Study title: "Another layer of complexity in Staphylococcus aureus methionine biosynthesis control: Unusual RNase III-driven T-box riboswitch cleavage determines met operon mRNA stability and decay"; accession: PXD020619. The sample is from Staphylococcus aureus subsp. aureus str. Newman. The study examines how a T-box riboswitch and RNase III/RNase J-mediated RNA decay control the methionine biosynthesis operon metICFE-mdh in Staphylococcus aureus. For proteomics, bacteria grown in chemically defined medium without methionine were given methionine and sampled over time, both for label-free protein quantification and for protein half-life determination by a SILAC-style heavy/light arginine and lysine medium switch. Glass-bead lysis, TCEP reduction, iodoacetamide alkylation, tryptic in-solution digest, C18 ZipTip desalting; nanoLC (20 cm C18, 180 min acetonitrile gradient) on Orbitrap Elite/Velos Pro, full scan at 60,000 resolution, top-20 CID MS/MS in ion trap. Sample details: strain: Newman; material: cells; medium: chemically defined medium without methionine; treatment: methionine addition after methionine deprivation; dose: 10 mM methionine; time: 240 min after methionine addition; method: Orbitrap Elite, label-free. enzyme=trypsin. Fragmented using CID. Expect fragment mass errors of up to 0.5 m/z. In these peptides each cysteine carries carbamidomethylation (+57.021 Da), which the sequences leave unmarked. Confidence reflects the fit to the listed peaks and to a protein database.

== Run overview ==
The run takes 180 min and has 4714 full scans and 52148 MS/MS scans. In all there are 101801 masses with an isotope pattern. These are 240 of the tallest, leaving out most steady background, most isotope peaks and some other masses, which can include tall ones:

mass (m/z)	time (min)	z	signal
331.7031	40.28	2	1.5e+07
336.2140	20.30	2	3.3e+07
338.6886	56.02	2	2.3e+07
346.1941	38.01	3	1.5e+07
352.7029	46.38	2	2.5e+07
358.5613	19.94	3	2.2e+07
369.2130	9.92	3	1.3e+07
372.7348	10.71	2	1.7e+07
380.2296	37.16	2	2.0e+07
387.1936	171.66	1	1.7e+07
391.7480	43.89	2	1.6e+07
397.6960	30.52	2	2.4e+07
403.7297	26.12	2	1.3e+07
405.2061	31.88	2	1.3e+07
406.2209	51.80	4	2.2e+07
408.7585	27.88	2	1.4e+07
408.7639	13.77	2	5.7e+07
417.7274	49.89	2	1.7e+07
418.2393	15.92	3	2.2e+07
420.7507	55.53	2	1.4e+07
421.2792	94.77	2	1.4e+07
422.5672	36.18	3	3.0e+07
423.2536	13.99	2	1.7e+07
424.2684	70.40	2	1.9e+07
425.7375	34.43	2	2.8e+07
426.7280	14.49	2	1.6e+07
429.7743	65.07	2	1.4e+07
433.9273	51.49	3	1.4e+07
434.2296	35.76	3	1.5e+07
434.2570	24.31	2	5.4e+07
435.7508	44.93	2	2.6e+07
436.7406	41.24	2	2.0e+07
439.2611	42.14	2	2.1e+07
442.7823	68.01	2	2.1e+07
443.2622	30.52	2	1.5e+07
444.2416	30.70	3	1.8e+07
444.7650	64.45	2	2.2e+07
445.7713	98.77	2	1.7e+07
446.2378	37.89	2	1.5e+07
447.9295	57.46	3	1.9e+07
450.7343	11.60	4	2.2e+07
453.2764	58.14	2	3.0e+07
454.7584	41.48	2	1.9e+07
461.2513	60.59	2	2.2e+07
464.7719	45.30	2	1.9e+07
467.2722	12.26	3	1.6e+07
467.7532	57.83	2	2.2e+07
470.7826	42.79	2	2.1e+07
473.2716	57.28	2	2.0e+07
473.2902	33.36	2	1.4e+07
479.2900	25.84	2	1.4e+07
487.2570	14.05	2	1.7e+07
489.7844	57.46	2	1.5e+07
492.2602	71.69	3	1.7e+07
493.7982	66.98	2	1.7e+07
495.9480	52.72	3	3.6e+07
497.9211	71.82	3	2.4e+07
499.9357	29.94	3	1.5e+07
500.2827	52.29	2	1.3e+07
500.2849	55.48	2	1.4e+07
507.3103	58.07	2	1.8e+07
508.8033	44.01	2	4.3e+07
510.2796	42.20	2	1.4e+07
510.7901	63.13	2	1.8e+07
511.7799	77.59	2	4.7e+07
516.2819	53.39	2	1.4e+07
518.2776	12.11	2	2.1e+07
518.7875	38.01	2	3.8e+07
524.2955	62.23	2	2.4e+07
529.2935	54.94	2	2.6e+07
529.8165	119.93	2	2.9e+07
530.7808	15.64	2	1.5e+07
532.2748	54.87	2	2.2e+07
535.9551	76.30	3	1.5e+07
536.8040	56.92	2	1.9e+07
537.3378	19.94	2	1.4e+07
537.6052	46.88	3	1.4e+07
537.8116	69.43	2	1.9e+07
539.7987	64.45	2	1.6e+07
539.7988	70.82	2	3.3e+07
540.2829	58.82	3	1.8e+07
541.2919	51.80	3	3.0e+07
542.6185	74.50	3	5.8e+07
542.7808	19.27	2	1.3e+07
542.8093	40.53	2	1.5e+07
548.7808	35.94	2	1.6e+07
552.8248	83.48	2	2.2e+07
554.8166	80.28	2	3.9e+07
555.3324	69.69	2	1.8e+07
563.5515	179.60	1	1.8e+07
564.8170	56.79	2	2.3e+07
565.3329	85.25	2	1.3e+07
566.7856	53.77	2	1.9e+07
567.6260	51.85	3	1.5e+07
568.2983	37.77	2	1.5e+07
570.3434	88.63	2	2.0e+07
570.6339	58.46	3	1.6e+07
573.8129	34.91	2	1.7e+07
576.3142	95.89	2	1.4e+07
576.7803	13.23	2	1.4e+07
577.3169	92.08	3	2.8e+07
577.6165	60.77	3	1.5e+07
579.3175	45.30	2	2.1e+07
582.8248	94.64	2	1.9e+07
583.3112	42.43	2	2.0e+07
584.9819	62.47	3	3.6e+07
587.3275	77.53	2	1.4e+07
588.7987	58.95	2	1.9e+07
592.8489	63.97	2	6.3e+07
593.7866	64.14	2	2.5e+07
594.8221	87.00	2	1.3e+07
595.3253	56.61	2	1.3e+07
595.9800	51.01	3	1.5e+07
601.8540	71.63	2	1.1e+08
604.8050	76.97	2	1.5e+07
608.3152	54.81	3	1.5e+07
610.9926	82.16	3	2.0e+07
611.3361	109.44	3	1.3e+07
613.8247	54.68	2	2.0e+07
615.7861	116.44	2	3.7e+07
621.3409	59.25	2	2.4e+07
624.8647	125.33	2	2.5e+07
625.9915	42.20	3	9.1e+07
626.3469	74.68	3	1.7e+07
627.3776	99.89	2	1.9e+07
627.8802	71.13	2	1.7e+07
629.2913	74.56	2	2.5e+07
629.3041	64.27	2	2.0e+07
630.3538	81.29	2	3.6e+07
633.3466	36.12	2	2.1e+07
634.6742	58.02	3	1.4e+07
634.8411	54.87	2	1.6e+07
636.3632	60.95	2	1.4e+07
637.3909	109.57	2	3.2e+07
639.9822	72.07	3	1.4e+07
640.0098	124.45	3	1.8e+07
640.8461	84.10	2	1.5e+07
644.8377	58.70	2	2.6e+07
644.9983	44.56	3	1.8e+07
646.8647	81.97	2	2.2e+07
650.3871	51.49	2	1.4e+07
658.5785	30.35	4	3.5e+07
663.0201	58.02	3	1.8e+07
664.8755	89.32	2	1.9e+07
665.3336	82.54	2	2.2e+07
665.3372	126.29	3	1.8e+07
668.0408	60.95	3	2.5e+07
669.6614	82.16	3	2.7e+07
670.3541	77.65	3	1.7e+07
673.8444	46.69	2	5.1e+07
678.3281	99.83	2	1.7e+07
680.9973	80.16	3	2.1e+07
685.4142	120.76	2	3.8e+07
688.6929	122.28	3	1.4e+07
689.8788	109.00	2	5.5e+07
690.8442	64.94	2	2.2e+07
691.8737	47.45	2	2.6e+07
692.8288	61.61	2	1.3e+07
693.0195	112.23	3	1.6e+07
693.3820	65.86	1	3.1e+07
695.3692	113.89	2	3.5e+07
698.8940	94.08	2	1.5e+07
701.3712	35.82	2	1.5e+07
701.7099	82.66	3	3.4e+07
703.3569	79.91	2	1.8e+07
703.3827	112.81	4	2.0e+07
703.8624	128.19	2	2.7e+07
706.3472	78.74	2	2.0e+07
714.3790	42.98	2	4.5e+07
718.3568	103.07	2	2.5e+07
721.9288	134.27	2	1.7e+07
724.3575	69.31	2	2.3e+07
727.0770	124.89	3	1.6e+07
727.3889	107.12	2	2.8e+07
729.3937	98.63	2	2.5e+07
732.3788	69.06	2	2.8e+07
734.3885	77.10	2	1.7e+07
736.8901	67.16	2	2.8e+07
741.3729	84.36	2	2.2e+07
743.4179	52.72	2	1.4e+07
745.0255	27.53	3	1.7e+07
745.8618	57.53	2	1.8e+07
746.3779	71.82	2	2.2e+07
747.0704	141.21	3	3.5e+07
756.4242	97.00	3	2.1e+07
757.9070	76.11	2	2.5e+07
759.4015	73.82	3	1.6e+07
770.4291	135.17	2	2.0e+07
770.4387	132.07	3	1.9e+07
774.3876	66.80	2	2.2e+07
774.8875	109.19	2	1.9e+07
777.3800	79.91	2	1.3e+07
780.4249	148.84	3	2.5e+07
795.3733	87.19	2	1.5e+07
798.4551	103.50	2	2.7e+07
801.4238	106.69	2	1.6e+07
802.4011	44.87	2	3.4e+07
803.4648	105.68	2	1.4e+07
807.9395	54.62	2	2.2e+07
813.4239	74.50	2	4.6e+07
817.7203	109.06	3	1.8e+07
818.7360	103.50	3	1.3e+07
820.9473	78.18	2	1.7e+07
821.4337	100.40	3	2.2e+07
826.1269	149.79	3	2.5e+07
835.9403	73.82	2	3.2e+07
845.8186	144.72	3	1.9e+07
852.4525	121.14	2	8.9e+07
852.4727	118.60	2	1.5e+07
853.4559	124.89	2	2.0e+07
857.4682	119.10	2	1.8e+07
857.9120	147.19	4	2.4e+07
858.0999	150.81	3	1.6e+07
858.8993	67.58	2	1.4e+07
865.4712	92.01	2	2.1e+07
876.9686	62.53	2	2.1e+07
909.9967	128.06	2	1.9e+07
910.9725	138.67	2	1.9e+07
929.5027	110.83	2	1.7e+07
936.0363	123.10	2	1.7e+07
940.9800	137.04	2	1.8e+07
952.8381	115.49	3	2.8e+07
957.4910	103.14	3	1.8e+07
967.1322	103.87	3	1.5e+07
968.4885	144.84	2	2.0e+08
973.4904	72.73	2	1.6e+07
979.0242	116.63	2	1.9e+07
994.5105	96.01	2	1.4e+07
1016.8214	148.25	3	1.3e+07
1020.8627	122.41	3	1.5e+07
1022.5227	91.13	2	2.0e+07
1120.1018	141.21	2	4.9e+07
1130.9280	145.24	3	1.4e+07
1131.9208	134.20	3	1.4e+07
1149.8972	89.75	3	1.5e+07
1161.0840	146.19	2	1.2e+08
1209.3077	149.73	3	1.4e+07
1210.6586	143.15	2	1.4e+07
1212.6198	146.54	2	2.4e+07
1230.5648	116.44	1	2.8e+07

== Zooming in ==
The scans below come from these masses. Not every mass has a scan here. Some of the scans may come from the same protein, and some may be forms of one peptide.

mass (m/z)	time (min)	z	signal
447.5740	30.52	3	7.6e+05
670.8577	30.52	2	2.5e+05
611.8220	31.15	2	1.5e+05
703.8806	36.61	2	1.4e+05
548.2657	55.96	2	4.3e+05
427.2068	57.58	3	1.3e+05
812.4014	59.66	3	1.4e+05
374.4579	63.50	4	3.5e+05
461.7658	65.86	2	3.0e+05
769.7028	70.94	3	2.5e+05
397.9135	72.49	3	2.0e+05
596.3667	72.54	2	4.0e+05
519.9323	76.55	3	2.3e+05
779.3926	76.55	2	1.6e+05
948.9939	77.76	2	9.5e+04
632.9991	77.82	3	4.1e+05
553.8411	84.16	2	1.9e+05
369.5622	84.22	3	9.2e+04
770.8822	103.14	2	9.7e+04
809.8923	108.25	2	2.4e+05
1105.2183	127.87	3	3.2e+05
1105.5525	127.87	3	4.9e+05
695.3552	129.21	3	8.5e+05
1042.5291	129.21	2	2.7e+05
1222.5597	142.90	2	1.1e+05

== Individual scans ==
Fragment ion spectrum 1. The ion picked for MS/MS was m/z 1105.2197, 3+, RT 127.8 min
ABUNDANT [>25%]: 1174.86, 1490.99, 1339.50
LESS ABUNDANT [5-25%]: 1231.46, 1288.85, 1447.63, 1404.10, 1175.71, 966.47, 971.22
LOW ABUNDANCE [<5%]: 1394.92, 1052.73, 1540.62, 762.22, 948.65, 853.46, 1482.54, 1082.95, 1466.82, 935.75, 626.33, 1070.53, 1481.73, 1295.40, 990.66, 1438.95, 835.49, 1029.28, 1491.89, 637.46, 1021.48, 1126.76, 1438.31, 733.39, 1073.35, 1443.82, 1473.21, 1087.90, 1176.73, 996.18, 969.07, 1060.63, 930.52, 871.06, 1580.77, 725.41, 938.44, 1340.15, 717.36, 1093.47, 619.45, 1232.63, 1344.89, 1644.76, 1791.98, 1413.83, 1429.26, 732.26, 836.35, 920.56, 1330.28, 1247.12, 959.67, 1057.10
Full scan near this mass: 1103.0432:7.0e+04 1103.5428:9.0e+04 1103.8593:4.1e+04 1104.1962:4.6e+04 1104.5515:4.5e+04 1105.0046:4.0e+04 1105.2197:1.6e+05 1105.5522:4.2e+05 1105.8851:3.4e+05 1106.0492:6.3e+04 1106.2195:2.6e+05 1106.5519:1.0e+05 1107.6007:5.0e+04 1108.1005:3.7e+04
Identified fragments: y6 626.33; b6 637.46; y13^2 733.39; y14^2 762.22; b8 853.46; y17^2 935.75; b9 966.47; y18^2 971.22; y19^2 1052.73; y21^2 1174.86; y22^2 1231.46; y23^2 1288.85; b23^2 1295.40; y24^2 1339.50; y25-H2O^2 1394.92; y25^2 1404.10; y26-H2O^2 1438.31; y26^2 1447.63; y27-H2O^2 1481.73; y27^2 1490.99; y28^2 1540.62
Best candidate: AYVSSETDIPFYAEAFGIREENVVPTGVPR, probability 99%

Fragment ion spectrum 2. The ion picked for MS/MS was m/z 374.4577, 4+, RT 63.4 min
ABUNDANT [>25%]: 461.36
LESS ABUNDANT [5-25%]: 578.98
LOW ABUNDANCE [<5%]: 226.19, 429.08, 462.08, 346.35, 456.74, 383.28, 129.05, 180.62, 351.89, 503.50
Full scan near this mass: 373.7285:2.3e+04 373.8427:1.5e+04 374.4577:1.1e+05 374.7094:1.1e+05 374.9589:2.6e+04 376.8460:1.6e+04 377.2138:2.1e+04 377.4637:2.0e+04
Identified fragments: y6^2 383.28; y10^3 429.08; y7^2 456.74; y11^3 461.36; y9^2 578.98
Best candidate: LPKPFFFEEGKR, probability 99%

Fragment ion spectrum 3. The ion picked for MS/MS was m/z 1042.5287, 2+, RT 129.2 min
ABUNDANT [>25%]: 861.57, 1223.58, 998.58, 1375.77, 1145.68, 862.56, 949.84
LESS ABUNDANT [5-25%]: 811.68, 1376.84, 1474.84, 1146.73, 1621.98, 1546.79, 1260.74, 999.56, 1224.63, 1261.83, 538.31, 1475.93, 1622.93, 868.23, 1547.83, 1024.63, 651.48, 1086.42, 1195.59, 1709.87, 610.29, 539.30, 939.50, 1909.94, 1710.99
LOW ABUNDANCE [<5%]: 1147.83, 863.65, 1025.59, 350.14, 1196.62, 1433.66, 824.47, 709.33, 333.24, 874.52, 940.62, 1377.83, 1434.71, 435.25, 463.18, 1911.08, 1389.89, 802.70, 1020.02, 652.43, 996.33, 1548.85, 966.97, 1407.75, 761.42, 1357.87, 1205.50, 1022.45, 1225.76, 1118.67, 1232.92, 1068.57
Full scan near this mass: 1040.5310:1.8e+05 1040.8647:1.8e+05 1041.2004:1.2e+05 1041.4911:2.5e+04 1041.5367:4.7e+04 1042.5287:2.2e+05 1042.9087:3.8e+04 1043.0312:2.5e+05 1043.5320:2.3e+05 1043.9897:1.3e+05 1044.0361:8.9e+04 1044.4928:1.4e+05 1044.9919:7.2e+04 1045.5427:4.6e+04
Identified fragments: b3 350.14; a4 435.25; b4 463.18; y4 538.31; y4 M+1 539.30; b5 610.29; y5 651.48; y5 M+1 652.43; b6 709.33; y13^2 811.68; b7 824.47; y7 861.57; y7 M+1 862.56; y14^2 868.23; b8 939.50; y15^2 949.84; y8 998.58; y8 M+1 999.56; b9-H2O 1068.57; b9 1086.42; y9 1145.68; y9 M+1 1146.73; a10 1195.59; b10-H2O 1205.50; b10 1223.58; b10 M+1 1224.63; y10 1260.74; y10 M+1 1261.83; y11-H2O 1357.87; y11 1375.77; y11 M+1 1376.84; b12 1433.66; b12 M+1 1434.71; y12 1474.84; y12 M+1 1475.93; b13 1546.79; b13 M+1 1547.83; y13 1621.98; y13 M+1 1622.93; b14 1709.87; b14 M+1 1710.99; b16 1909.94; b16 M+1 1911.08
Best candidate: ADYIFVDDFHPLIYTVR, probability 99%

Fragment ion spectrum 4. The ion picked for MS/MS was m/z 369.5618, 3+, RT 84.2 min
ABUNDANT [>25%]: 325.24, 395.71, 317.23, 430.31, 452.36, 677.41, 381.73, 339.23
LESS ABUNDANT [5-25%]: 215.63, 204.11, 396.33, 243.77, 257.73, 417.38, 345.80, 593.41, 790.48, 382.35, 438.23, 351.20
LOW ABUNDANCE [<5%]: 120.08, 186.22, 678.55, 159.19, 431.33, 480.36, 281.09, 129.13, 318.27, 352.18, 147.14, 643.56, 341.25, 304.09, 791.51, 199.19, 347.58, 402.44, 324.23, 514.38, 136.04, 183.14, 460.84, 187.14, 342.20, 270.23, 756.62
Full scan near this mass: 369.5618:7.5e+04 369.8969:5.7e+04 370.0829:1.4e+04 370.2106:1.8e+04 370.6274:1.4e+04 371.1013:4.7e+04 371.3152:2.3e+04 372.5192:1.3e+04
Identified fragments: y1-H2O 129.13; y1 147.14; y3^2 159.19; y2-H2O 186.22; y2 204.11; y4^2 215.63; b4^2 257.73; y3 317.23; b5^2 339.23; y6^2 345.80; b6^2 395.71; b3 417.38; y4 430.31; y4 M+1 431.33; b7^2 452.36; y8^2 480.36; b4 514.38; y5 593.41; b5 677.41; b5 M+1 678.55; b6 790.48; b6 M+1 791.51
Best candidate: FRLPYLLGK, probability 99%

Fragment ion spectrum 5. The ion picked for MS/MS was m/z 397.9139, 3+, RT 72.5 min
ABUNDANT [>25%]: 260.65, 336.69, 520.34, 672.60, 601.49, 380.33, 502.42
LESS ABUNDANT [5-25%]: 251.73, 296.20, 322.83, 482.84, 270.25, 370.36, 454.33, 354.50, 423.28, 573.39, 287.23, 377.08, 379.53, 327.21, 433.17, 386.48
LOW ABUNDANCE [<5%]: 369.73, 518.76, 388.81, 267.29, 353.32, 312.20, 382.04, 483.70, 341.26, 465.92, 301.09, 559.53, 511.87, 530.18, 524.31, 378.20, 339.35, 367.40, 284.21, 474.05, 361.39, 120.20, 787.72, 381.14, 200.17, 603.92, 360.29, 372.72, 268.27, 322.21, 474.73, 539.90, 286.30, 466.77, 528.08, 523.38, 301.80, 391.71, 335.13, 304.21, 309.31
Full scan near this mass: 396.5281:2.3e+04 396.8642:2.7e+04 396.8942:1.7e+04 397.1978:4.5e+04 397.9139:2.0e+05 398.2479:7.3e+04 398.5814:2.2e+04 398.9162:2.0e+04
Identified fragments: immonium F 120.20; a2 200.17; y4^2 260.65; y5^2 296.20; y2-H2O 304.21; y2 322.21; b6^2 336.69; b3 341.26; y6^2 369.73; y3 423.28; b4 454.33; y8^2 482.84; y4-H2O 502.42; y4 520.34; y5-H2O 573.39; b5 601.49; b6 672.60
Best candidate: KVILFAPTFR, probability 99%

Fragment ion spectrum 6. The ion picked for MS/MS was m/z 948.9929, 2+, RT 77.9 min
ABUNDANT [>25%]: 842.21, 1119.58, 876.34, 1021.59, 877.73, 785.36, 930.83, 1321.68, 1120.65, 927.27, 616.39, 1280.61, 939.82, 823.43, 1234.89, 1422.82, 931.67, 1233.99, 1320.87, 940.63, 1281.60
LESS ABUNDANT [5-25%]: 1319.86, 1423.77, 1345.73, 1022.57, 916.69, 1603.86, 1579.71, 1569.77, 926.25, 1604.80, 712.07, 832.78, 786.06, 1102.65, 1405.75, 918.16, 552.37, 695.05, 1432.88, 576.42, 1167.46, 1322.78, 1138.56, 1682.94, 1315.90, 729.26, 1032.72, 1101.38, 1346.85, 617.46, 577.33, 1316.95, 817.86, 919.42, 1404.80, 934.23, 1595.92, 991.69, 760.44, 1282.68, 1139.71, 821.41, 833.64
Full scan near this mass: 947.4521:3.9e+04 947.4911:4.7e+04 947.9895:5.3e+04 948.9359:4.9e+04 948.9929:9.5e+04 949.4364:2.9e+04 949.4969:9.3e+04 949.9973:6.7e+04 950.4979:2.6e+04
Identified fragments: y5 552.37; b5 576.42; y13^2 712.07; b7-H2O 760.44; y14^2 785.36; y15^2 842.21; y8 876.34; p-H2O^2 939.82; b9 1021.59; b9 M+1 1022.57; y9 1032.72; y10 1119.58; y10 M+1 1120.65; y12 1321.68; y12 M+1 1322.78; b12 1345.73; b12 M+1 1346.85; a13 or y13-H2O 1404.80; y13 1422.82; y13 M+1 1423.77; b13 1432.88; y14 1569.77; b15 1603.86; b15 M+1 1604.80; y15 1682.94
Best candidate: TILFTSDSRPNLSGNFK, probability 99%

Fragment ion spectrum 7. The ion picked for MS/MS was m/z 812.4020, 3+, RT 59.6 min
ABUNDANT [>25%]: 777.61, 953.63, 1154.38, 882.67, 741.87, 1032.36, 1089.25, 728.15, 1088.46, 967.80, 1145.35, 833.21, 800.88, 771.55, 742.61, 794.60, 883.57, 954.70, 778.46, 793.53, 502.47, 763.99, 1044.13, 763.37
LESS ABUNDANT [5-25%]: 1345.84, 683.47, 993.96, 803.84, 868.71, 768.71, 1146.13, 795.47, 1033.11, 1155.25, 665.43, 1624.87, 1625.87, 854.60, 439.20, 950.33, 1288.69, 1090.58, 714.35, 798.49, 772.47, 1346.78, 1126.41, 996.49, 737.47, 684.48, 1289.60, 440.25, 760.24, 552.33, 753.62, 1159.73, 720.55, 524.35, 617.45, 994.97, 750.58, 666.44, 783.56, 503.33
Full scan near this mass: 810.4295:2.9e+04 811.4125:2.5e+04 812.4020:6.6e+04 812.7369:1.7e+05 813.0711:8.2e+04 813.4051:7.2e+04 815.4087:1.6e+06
Identified fragments: y4 502.47; y4 M+1 503.33; y5 617.45; b6-NH3 683.47; b6-NH3 M+1 684.48; y13^2 720.55; b13^2 741.87; b14-H2O^2 768.71; b7 771.55; b7 M+1 772.47; b14^2 777.61; y7-H2O 793.53; y7-NH3 794.60; y7-NH3 M+1 795.47; y15^2 833.21; y16^2 or b8 868.71; y8 882.67; y8 M+1 883.57; y17^2 950.33; y9 953.63; y9 M+1 954.70; b18^2 967.80; y18^2 993.96; b9 996.49; b19^2 1032.36; y19^2 1044.13; b20^2 1088.46; b21^2 1145.35; y21^2 1154.38; b10 1159.73; b11 1288.69; b11 M+1 1289.60; b12 1345.84; b12 M+1 1346.78; b15 1624.87; b15 M+1 1625.87
Best candidate: KGYTSYAPQYEGHAAPPDEILK, probability 99%

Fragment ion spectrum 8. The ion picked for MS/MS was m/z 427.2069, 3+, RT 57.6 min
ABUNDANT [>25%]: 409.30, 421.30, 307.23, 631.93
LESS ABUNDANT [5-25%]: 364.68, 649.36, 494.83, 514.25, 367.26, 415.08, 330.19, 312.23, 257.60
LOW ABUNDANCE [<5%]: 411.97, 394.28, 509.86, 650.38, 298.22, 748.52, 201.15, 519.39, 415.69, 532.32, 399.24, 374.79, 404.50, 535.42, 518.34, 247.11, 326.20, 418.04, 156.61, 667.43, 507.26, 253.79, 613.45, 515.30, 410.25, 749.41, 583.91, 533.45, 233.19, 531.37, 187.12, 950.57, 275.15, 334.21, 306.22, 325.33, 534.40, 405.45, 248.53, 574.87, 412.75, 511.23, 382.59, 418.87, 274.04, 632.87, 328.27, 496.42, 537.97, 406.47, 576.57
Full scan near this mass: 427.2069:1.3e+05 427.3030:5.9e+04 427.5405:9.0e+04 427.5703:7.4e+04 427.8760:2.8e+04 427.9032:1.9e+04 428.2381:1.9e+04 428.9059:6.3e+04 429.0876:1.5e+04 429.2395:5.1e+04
Identified fragments: y2^2 156.61; y4^2 257.60; y5-H2O^2 298.22; y5^2 307.23; y2 312.23; y6^2 364.68; b6-H2O^2 374.79; y3-H2O 409.30; y3-H2O M+1 410.25; y8^2 494.83; y4 514.25; y4 M+1 515.30; b5-H2O 649.36; b5-H2O M+1 650.38; b5 667.43
Best candidate: QYFIDVSDHR, probability 99%

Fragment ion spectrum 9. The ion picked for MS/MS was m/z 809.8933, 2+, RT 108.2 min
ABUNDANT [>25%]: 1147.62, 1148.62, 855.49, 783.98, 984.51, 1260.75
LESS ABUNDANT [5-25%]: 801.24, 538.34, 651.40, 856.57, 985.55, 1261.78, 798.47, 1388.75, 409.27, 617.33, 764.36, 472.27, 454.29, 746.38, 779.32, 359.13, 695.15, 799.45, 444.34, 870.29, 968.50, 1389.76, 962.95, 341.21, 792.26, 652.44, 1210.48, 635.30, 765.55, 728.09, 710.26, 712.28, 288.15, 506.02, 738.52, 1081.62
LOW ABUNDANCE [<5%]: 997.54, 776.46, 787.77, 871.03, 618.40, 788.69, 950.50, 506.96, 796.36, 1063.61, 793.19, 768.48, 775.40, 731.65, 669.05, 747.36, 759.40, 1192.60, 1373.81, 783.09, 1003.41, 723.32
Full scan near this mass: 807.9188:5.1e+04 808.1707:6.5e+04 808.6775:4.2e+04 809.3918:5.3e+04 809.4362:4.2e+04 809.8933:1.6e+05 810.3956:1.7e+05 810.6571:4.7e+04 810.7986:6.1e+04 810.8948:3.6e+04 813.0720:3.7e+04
Identified fragments: b3 288.15; b4-H2O 341.21; b4 359.13; y3 409.27; a5 444.34; b5-H2O 454.29; b5 472.27; y4 538.34; b6-H2O 617.33; b6-H2O M+1 618.40; b6 635.30; y5 651.40; y5 M+1 652.44; y12^2 695.15; b7-H2O 746.38; b7-H2O M+1 747.36; y13^2 759.40; b7 764.36; b7 M+1 765.55; y6 798.47; y6 M+1 799.45; p-H2O^2 801.24; y7 855.49; y7 M+1 856.57; b9-H2O 950.50; b9 968.50; y8 984.51; y8 M+1 985.55; b10-H2O 1063.61; b10 1081.62; y9 1147.62; y9 M+1 1148.62; b11-H2O 1192.60; b11 1210.48; y10 1260.75; y10 M+1 1261.78; b12 1373.81; y12 1388.75; y12 M+1 1389.76
Best candidate: TEGAIYEGFLEYAR, probability 99%

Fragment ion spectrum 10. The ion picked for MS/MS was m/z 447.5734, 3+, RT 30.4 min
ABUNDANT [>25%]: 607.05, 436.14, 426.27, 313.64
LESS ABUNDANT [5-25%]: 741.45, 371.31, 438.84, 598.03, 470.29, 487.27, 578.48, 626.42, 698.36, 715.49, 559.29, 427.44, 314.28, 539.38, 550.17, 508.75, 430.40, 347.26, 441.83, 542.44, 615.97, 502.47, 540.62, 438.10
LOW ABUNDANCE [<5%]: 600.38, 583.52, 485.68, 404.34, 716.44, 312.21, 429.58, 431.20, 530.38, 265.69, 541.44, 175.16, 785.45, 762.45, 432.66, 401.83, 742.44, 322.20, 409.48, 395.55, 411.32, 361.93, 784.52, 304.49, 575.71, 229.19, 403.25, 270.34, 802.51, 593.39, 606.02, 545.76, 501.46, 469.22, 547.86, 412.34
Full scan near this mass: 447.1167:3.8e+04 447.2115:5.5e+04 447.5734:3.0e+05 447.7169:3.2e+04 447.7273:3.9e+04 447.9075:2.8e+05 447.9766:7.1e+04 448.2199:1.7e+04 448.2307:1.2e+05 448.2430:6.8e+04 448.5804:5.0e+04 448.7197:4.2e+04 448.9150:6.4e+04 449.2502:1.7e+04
Identified fragments: y1 175.16; y2 312.21; y5^2 313.64; y6^2 371.31; b8^2 401.83; y3 426.27; y3 M+1 427.44; b5-NH3 470.29; b5 487.27; y8^2 501.46; y4 539.38; y9^2 550.17; y10^2 578.48; y11-H2O^2 598.03; b6 600.38; y11^2 607.05; y5 626.42; b7 715.49; b7 M+1 716.44; y6 741.45; y6 M+1 742.44; b8 802.51
Best candidate: KGGPFIDSLNHR, probability 99%

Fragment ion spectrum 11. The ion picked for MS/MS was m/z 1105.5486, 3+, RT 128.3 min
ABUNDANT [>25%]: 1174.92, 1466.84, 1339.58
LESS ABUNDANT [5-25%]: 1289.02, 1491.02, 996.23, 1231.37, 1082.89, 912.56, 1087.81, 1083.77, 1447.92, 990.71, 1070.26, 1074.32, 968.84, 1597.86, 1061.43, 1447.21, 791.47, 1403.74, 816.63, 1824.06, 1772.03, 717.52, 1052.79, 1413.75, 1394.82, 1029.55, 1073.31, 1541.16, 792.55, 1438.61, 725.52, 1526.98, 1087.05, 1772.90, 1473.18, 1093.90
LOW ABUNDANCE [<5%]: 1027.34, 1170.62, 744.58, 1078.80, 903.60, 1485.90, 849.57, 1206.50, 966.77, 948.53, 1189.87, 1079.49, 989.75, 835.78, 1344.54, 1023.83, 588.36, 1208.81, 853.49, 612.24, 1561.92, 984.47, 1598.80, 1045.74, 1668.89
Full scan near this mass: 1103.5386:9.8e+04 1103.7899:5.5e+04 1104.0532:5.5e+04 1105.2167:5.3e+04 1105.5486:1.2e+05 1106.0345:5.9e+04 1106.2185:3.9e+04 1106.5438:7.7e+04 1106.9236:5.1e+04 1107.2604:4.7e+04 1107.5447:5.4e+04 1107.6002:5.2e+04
Identified fragments: y7 725.52; b8 853.49; y21^2 1174.92; y22^2 1231.37; y23^2 1289.02; y24^2 1339.58; y26^2 1447.92; y13 1466.84; y27^2 1491.02
Best candidate: AYVSSETDIPFYAEAFGIREEN(deam)VVPTGVPR, probability 40%; alternatively AYVSSETDIPFYAEAFGIREENVVPTGVPR picked at isotope +1, probability 35%
The 1 Da shift has two readings: isotope or deamidation.

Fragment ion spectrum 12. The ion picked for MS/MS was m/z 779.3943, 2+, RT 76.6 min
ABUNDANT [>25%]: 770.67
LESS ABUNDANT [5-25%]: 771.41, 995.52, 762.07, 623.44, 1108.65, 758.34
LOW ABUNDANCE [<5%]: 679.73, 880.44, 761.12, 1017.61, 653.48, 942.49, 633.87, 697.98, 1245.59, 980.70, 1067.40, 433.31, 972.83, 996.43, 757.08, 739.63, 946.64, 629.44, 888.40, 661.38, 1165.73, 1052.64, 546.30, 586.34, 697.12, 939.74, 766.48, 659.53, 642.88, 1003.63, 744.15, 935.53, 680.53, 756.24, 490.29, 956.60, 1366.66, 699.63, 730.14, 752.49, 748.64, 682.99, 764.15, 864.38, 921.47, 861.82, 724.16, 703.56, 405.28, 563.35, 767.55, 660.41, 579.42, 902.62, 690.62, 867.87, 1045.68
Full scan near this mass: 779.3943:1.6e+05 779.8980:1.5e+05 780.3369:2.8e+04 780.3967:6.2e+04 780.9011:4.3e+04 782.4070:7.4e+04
Identified fragments: b4-NH3 433.31; b5-NH3 546.30; y9^2 623.44; y4 653.48; b6-NH3 661.38; y5 766.48; p-H2O^2 770.67; y6 880.44; b8-NH3 888.40; y7 995.52; y7 M+1 996.43; y8 1108.65; y9 1245.59
Best candidate: QAIHIDNIYWER, probability 99%

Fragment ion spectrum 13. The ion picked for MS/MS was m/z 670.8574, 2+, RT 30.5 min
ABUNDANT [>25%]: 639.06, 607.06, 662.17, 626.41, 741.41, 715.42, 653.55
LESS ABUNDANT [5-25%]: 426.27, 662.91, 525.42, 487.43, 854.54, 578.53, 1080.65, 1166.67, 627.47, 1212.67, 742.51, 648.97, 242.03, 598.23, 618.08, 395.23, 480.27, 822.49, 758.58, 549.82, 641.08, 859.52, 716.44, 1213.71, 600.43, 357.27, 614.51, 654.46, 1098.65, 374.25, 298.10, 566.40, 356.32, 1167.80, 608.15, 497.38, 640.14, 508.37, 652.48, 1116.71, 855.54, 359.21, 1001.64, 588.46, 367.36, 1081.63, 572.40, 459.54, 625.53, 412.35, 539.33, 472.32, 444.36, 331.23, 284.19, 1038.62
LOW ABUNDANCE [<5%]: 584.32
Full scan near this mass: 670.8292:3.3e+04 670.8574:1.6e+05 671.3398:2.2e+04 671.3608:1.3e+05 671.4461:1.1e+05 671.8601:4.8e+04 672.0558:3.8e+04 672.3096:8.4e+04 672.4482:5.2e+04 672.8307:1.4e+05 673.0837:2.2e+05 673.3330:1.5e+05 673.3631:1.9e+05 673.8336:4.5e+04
Same neutral mass as scan 10, at another charge and at about the same time. Recurring here: scan 10's b7, y3, y4, y5, y6, y9^2, y10^2 and y11^2.
Identified fragments: y3 426.27; b5 487.43; y4 539.33; y9^2 549.82; a6 572.40; y10^2 578.53; b6 600.43; y11^2 607.06; y5 626.41; y5 M+1 627.47; p-H2O^2 662.17; b7 715.42; b7 M+1 716.44; y6 741.41; y6 M+1 742.51; y7 854.54; y7 M+1 855.54; y9-H2O 1080.65; y9 1098.65; b11 1166.67; b11 M+1 1167.80; y11 1212.67; y11 M+1 1213.71
Best candidate: KGGPFIDSLNHR, probability 99%

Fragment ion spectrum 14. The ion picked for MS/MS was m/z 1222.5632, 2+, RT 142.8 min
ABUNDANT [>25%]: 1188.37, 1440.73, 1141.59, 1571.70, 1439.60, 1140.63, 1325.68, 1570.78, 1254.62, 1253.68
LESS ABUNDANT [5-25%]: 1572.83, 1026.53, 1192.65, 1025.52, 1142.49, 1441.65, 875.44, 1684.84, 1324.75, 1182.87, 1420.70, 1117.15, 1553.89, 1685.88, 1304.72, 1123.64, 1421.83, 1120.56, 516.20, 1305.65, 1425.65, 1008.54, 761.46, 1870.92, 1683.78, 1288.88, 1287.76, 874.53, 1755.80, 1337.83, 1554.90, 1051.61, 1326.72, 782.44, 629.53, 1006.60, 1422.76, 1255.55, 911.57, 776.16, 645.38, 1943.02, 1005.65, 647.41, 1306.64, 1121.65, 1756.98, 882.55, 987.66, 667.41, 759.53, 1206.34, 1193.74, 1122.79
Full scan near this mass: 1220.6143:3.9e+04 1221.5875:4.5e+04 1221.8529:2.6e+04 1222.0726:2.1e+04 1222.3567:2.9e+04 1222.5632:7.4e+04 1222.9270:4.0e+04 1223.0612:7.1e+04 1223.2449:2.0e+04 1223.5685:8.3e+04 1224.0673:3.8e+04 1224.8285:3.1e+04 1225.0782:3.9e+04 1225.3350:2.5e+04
Identified fragments: y5 667.41; b7 761.46; y6 782.44; b8 874.53; y7 911.57; b9-H2O 987.66; b9 1005.65; y8-NH3 1008.54; y8 1025.52; b10 1120.56; b10 M+1 1121.65; y9-NH3 1123.64; y9 1140.63; y10 1253.68; b12-NH3 1287.76; b12-NH3 M+1 1288.88; b12 1304.72; b12 M+1 1305.65; y11 1324.75; y12 1439.60; y13 1570.78; y14 1683.78
Best candidate: IVQSFDALMDALDNEDYEVEK, probability 99%

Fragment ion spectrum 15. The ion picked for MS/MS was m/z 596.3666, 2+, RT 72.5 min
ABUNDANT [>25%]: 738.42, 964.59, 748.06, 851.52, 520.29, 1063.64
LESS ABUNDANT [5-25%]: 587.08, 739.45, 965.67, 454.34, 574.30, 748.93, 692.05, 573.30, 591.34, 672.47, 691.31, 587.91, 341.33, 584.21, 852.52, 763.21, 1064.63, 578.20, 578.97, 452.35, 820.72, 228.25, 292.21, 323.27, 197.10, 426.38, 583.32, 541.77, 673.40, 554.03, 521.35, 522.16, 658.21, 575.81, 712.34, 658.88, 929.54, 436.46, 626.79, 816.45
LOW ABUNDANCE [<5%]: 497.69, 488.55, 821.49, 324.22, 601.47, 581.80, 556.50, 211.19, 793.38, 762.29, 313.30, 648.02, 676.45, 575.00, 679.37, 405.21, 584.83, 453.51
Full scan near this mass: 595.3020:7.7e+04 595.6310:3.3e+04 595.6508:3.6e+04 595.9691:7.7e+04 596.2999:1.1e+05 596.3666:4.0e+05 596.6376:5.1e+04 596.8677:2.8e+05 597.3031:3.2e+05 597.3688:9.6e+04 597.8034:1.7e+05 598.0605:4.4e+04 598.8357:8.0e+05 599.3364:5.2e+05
The same neutral mass as scan 5, in a different charge state and at about the same time. The peaks in common include that scan's b3, b4, b5, b6 and y4.
Identified fragments: b2-NH3 211.19; b2 228.25; a3 313.30; b3-H2O 323.27; b3 341.33; y3-H2O 405.21; b4-H2O 436.46; b4 454.34; y4 520.29; y4 M+1 521.35; y5-H2O 573.30; y5-NH3 574.30; y5 591.34; b5 601.47; b6 672.47; b6 M+1 673.40; y6 738.42; y6 M+1 739.45; y7 851.52; y8 964.59; y8 M+1 965.67; y9 1063.64; y9 M+1 1064.63
Best candidate: KVILFAPTFR, probability 99%

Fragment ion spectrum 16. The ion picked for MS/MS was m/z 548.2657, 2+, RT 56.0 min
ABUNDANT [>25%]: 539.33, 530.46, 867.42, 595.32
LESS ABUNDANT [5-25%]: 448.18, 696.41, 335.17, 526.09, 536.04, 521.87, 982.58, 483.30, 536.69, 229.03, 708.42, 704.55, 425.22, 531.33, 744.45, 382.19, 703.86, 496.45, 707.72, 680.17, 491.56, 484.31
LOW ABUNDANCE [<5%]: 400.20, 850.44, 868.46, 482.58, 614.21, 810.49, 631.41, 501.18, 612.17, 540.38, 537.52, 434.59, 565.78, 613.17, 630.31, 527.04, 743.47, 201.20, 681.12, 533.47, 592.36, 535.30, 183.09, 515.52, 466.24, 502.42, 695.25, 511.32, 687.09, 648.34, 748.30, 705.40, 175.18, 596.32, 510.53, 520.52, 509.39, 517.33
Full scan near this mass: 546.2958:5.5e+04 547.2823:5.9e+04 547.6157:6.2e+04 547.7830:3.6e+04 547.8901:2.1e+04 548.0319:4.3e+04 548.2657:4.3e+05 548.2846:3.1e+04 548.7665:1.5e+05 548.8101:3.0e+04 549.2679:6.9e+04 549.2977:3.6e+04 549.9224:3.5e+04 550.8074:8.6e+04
Identified fragments: y1 175.18; a2 201.20; b2 229.03; y2 335.17; b4-H2O 382.19; b4 400.20; y3 448.18; b5 501.18; p-H2O^2 539.33; y4 595.32; y4 M+1 596.32; b6-H2O 630.31; b6 648.34; y5 696.41; b7-H2O 743.47; b7-NH3 744.45; y6 810.49; y7-NH3 850.44; y7 867.42; y7 M+1 868.46; y8 982.58
Best candidate: IDGNTFICR, probability 50%; alternatively IDGNTFLCR, probability 50%
These differ only by I and L, which have the same mass.

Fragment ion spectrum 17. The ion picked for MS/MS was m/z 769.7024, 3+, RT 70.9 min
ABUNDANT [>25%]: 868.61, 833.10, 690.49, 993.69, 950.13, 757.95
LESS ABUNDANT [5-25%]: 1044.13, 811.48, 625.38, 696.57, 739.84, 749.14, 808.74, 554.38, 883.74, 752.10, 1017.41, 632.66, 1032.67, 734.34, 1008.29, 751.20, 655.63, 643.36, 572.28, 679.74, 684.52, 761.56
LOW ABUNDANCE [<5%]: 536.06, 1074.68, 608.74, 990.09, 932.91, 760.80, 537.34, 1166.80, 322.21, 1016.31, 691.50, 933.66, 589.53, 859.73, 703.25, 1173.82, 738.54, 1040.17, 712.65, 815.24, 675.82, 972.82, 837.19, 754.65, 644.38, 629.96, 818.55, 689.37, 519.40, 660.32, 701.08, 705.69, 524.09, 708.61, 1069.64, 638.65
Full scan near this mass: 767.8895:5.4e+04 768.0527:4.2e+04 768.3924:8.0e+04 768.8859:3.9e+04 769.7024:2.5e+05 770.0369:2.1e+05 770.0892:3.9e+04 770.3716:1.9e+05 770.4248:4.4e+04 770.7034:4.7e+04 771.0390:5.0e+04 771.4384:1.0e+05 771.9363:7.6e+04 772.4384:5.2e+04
Compared with scan 7, the neutral mass is about 128.10 Da lighter. The peaks in common include that scan's y15^2, y17^2, y18^2 and y19^2. Moved by the same mass: that scan's b7 to 643.36 (b6 here).
Identified fragments: b3 322.21; b5-H2O 554.38; b5 572.28; b6-H2O 625.38; b6 643.36; b6 M+1 644.38; y19^3 or y6-H2O 696.57; b14-H2O^2 739.84; b14^2 749.14; y7 811.48; y15^2 833.10; y16^2 868.61; y17^2 950.13; y18^2 993.69; y19^2 1044.13
Best candidate: GYTSYAPQYEGHAAPPDEILK, probability 90%

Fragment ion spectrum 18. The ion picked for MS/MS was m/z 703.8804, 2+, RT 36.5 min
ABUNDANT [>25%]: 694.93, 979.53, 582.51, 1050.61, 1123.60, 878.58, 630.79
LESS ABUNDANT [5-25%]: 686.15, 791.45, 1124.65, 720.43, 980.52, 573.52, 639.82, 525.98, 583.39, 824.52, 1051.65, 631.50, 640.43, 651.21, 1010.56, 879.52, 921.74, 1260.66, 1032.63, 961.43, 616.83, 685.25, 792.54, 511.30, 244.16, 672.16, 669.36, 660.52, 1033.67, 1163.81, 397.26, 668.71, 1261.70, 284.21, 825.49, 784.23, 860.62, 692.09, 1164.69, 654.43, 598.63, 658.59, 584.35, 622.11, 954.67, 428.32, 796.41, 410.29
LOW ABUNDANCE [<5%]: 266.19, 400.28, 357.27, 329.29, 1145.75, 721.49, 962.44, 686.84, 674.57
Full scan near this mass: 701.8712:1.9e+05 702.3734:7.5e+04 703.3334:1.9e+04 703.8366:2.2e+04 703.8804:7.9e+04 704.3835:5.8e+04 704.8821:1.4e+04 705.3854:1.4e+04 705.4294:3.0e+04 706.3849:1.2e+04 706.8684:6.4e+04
Identified fragments: b3 244.16; y2-H2O 266.19; y2 284.21; a4 329.29; b4 357.27; y3 397.26; a5 400.28; b5-H2O 410.29; b5 428.32; b6-H2O 511.30; y9^2 525.98; y10-H2O^2 573.52; y10^2 582.51; y4 583.39; y4 M+1 584.35; b12^2 630.79; y12^2 660.52; b8-H2O 669.36; p-H2O^2 694.93; y5 720.43; y5 M+1 721.49; y6 791.45; y6 M+1 792.54; b9 824.52; b9 M+1 825.49; y7-H2O 860.62; y7 878.58; y7 M+1 879.52; y8 979.53; y8 M+1 980.52; b10 1010.56; y9-H2O 1032.63; y9-H2O M+1 1033.67; y9 1050.61; y9 M+1 1051.65; b11 1123.60; b11 M+1 1124.65; y10-H2O 1145.75; y10 1163.81; y10 M+1 1164.69; b12 1260.66; b12 M+1 1261.70
Best candidate: SGVIATSAHWLHK, probability 50%; alternatively SGVIATSAHWIHK, probability 50%
These differ only by I and L, which have the same mass.

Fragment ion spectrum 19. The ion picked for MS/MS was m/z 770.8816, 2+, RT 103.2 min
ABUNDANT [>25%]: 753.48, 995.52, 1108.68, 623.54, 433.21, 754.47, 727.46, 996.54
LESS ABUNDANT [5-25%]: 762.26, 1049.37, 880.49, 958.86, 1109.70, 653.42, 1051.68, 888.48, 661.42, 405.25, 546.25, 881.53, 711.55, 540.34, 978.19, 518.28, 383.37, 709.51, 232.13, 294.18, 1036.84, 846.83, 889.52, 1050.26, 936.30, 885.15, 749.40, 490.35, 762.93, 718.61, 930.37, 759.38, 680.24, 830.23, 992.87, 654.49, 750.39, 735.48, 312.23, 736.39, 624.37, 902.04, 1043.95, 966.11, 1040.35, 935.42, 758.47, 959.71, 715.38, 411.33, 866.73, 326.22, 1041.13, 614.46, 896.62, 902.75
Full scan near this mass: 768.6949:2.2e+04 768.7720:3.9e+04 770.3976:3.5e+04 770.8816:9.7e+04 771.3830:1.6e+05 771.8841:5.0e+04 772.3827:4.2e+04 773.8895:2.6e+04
Compared with scan 12, this peptide measures about 17.03 Da lighter. The peaks in common include that scan's y4, y6, y7, y8 and y9^2.
Identified fragments: a4 405.25; b4 433.21; y3 490.35; a5 518.28; b5 546.25; y9^2 623.54; y4 653.42; y4 M+1 654.49; b6 661.42; y11^2 715.38; y5-NH3 749.40; b7-NH3 758.47; p-H2O^2 762.26; y6 880.49; y6 M+1 881.53; b8 888.48; b8 M+1 889.52; y7 995.52; y7 M+1 996.54; b9 1051.68; y8 1108.68; y8 M+1 1109.70
Best candidate: (pyro)-QAIHIDNIYWER, probability 99%

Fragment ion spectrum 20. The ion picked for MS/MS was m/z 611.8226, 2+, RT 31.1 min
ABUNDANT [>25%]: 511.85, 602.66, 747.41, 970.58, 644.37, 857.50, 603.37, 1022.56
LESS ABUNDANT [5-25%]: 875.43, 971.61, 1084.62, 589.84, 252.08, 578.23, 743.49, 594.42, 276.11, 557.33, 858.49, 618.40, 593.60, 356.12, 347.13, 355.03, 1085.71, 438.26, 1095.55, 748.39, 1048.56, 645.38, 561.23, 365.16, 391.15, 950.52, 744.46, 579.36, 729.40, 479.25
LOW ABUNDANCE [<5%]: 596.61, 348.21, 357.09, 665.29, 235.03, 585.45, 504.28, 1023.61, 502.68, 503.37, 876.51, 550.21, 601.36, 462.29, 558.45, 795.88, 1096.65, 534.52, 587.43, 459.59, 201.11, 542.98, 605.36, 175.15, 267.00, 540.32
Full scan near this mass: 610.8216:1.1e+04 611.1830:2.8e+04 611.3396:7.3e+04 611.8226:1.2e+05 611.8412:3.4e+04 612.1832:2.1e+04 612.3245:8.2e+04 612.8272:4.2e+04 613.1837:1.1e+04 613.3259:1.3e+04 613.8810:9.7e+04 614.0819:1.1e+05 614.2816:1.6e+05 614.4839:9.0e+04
Identified fragments: y1 175.15; b2 201.11; y3 391.15; y7^2 438.26; y4 504.28; y8^2 511.85; b5-H2O 587.43; y5-NH3 601.36; p-H2O^2 602.66; b5 605.36; y5 618.40; y6-H2O 729.40; y6 747.41; y6 M+1 748.39; y7 875.43; y7 M+1 876.51; y8 1022.56; y8 M+1 1023.61; b9 1048.56
Best candidate: TVFKENITDR, probability 99%

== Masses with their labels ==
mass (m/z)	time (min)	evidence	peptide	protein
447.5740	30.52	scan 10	KGGPFIDSLNHR	CDP-glycerol glycerophosphotransferase family protein (A0A0H3KA93)
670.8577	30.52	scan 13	KGGPFIDSLNHR	CDP-glycerol glycerophosphotransferase family protein (A0A0H3KA93)
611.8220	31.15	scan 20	TVFKENITDR	CDP-glycerol glycerophosphotransferase family protein (A0A0H3KA93)
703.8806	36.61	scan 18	SGVIATSAHWLHK (I or L uncertain)	CDP-glycerol glycerophosphotransferase family protein (A0A0H3KA93)
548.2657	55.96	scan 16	IDGNTFICR (I or L uncertain)	CDP-glycerol glycerophosphotransferase family protein (A0A0H3KA93)
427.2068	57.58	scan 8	QYFIDVSDHR	CDP-glycerol glycerophosphotransferase family protein (A0A0H3KA93)
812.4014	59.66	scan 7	KGYTSYAPQYEGHAAPPDEILK	Carboxylesterase (A0A0H3K7L4)
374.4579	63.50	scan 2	LPKPFFFEEGKR	Carboxylesterase (A0A0H3K7L4)
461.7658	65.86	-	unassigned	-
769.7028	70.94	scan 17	GYTSYAPQYEGHAAPPDEILK	Carboxylesterase (A0A0H3K7L4)
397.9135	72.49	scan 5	KVILFAPTFR	CDP-glycerol glycerophosphotransferase family protein (A0A0H3KA93)
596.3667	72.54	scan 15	KVILFAPTFR	CDP-glycerol glycerophosphotransferase family protein (A0A0H3KA93)
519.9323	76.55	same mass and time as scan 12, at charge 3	QAIHIDNIYWER	CDP-glycerol glycerophosphotransferase family protein (A0A0H3KA93)
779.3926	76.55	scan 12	QAIHIDNIYWER	CDP-glycerol glycerophosphotransferase family protein (A0A0H3KA93)
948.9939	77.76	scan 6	TILFTSDSRPNLSGNFK	CDP-glycerol glycerophosphotransferase family protein (A0A0H3KA93)
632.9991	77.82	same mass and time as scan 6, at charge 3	TILFTSDSRPNLSGNFK	CDP-glycerol glycerophosphotransferase family protein (A0A0H3KA93)
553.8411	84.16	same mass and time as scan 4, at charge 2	FRLPYLLGK	CDP-glycerol glycerophosphotransferase family protein (A0A0H3KA93)
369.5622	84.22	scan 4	FRLPYLLGK	CDP-glycerol glycerophosphotransferase family protein (A0A0H3KA93)
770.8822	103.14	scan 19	(pyro)-QAIHIDNIYWER	CDP-glycerol glycerophosphotransferase family protein (A0A0H3KA93)
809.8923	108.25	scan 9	TEGAIYEGFLEYAR	Carboxylesterase (A0A0H3K7L4)
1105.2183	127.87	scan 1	AYVSSETDIPFYAEAFGIREENVVPTGVPR	CDP-glycerol glycerophosphotransferase family protein (A0A0H3KA93)
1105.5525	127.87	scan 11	AYVSSETDIPFYAEAFGIREEN(deam)VVPTGVPR (only a guess)	CDP-glycerol glycerophosphotransferase family protein (A0A0H3KA93), if the peptide is right
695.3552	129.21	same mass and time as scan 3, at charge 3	ADYIFVDDFHPLIYTVR	CDP-glycerol glycerophosphotransferase family protein (A0A0H3KA93)
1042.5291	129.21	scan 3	ADYIFVDDFHPLIYTVR	CDP-glycerol glycerophosphotransferase family protein (A0A0H3KA93)
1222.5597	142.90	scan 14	IVQSFDALMDALDNEDYEVEK	CDP-glycerol glycerophosphotransferase family protein (A0A0H3KA93)

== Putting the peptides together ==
- Scans 1, 3, 4, 5, 6, 8, 10, 12, 13, 14, 15, 16, 18, 19 and 20: 12 peptides of CDP-glycerol glycerophosphotransferase family protein (NWMN_0187, A0A0H3KA93). These scans cover residues 6-17, 54-62, 171-183, 214-230, 249-258, 265-290, 318-329, 334-363, 391-400, 450-459 and 517-537 of its 564 residues. Scan 11 may belong here too.
- Scans 2, 7, 9 and 17: 4 peptides of Carboxylesterase (NWMN_0748, A0A0H3K7L4). These scans cover residues 5-16, 41-62 and 122-135 of its 246 residues.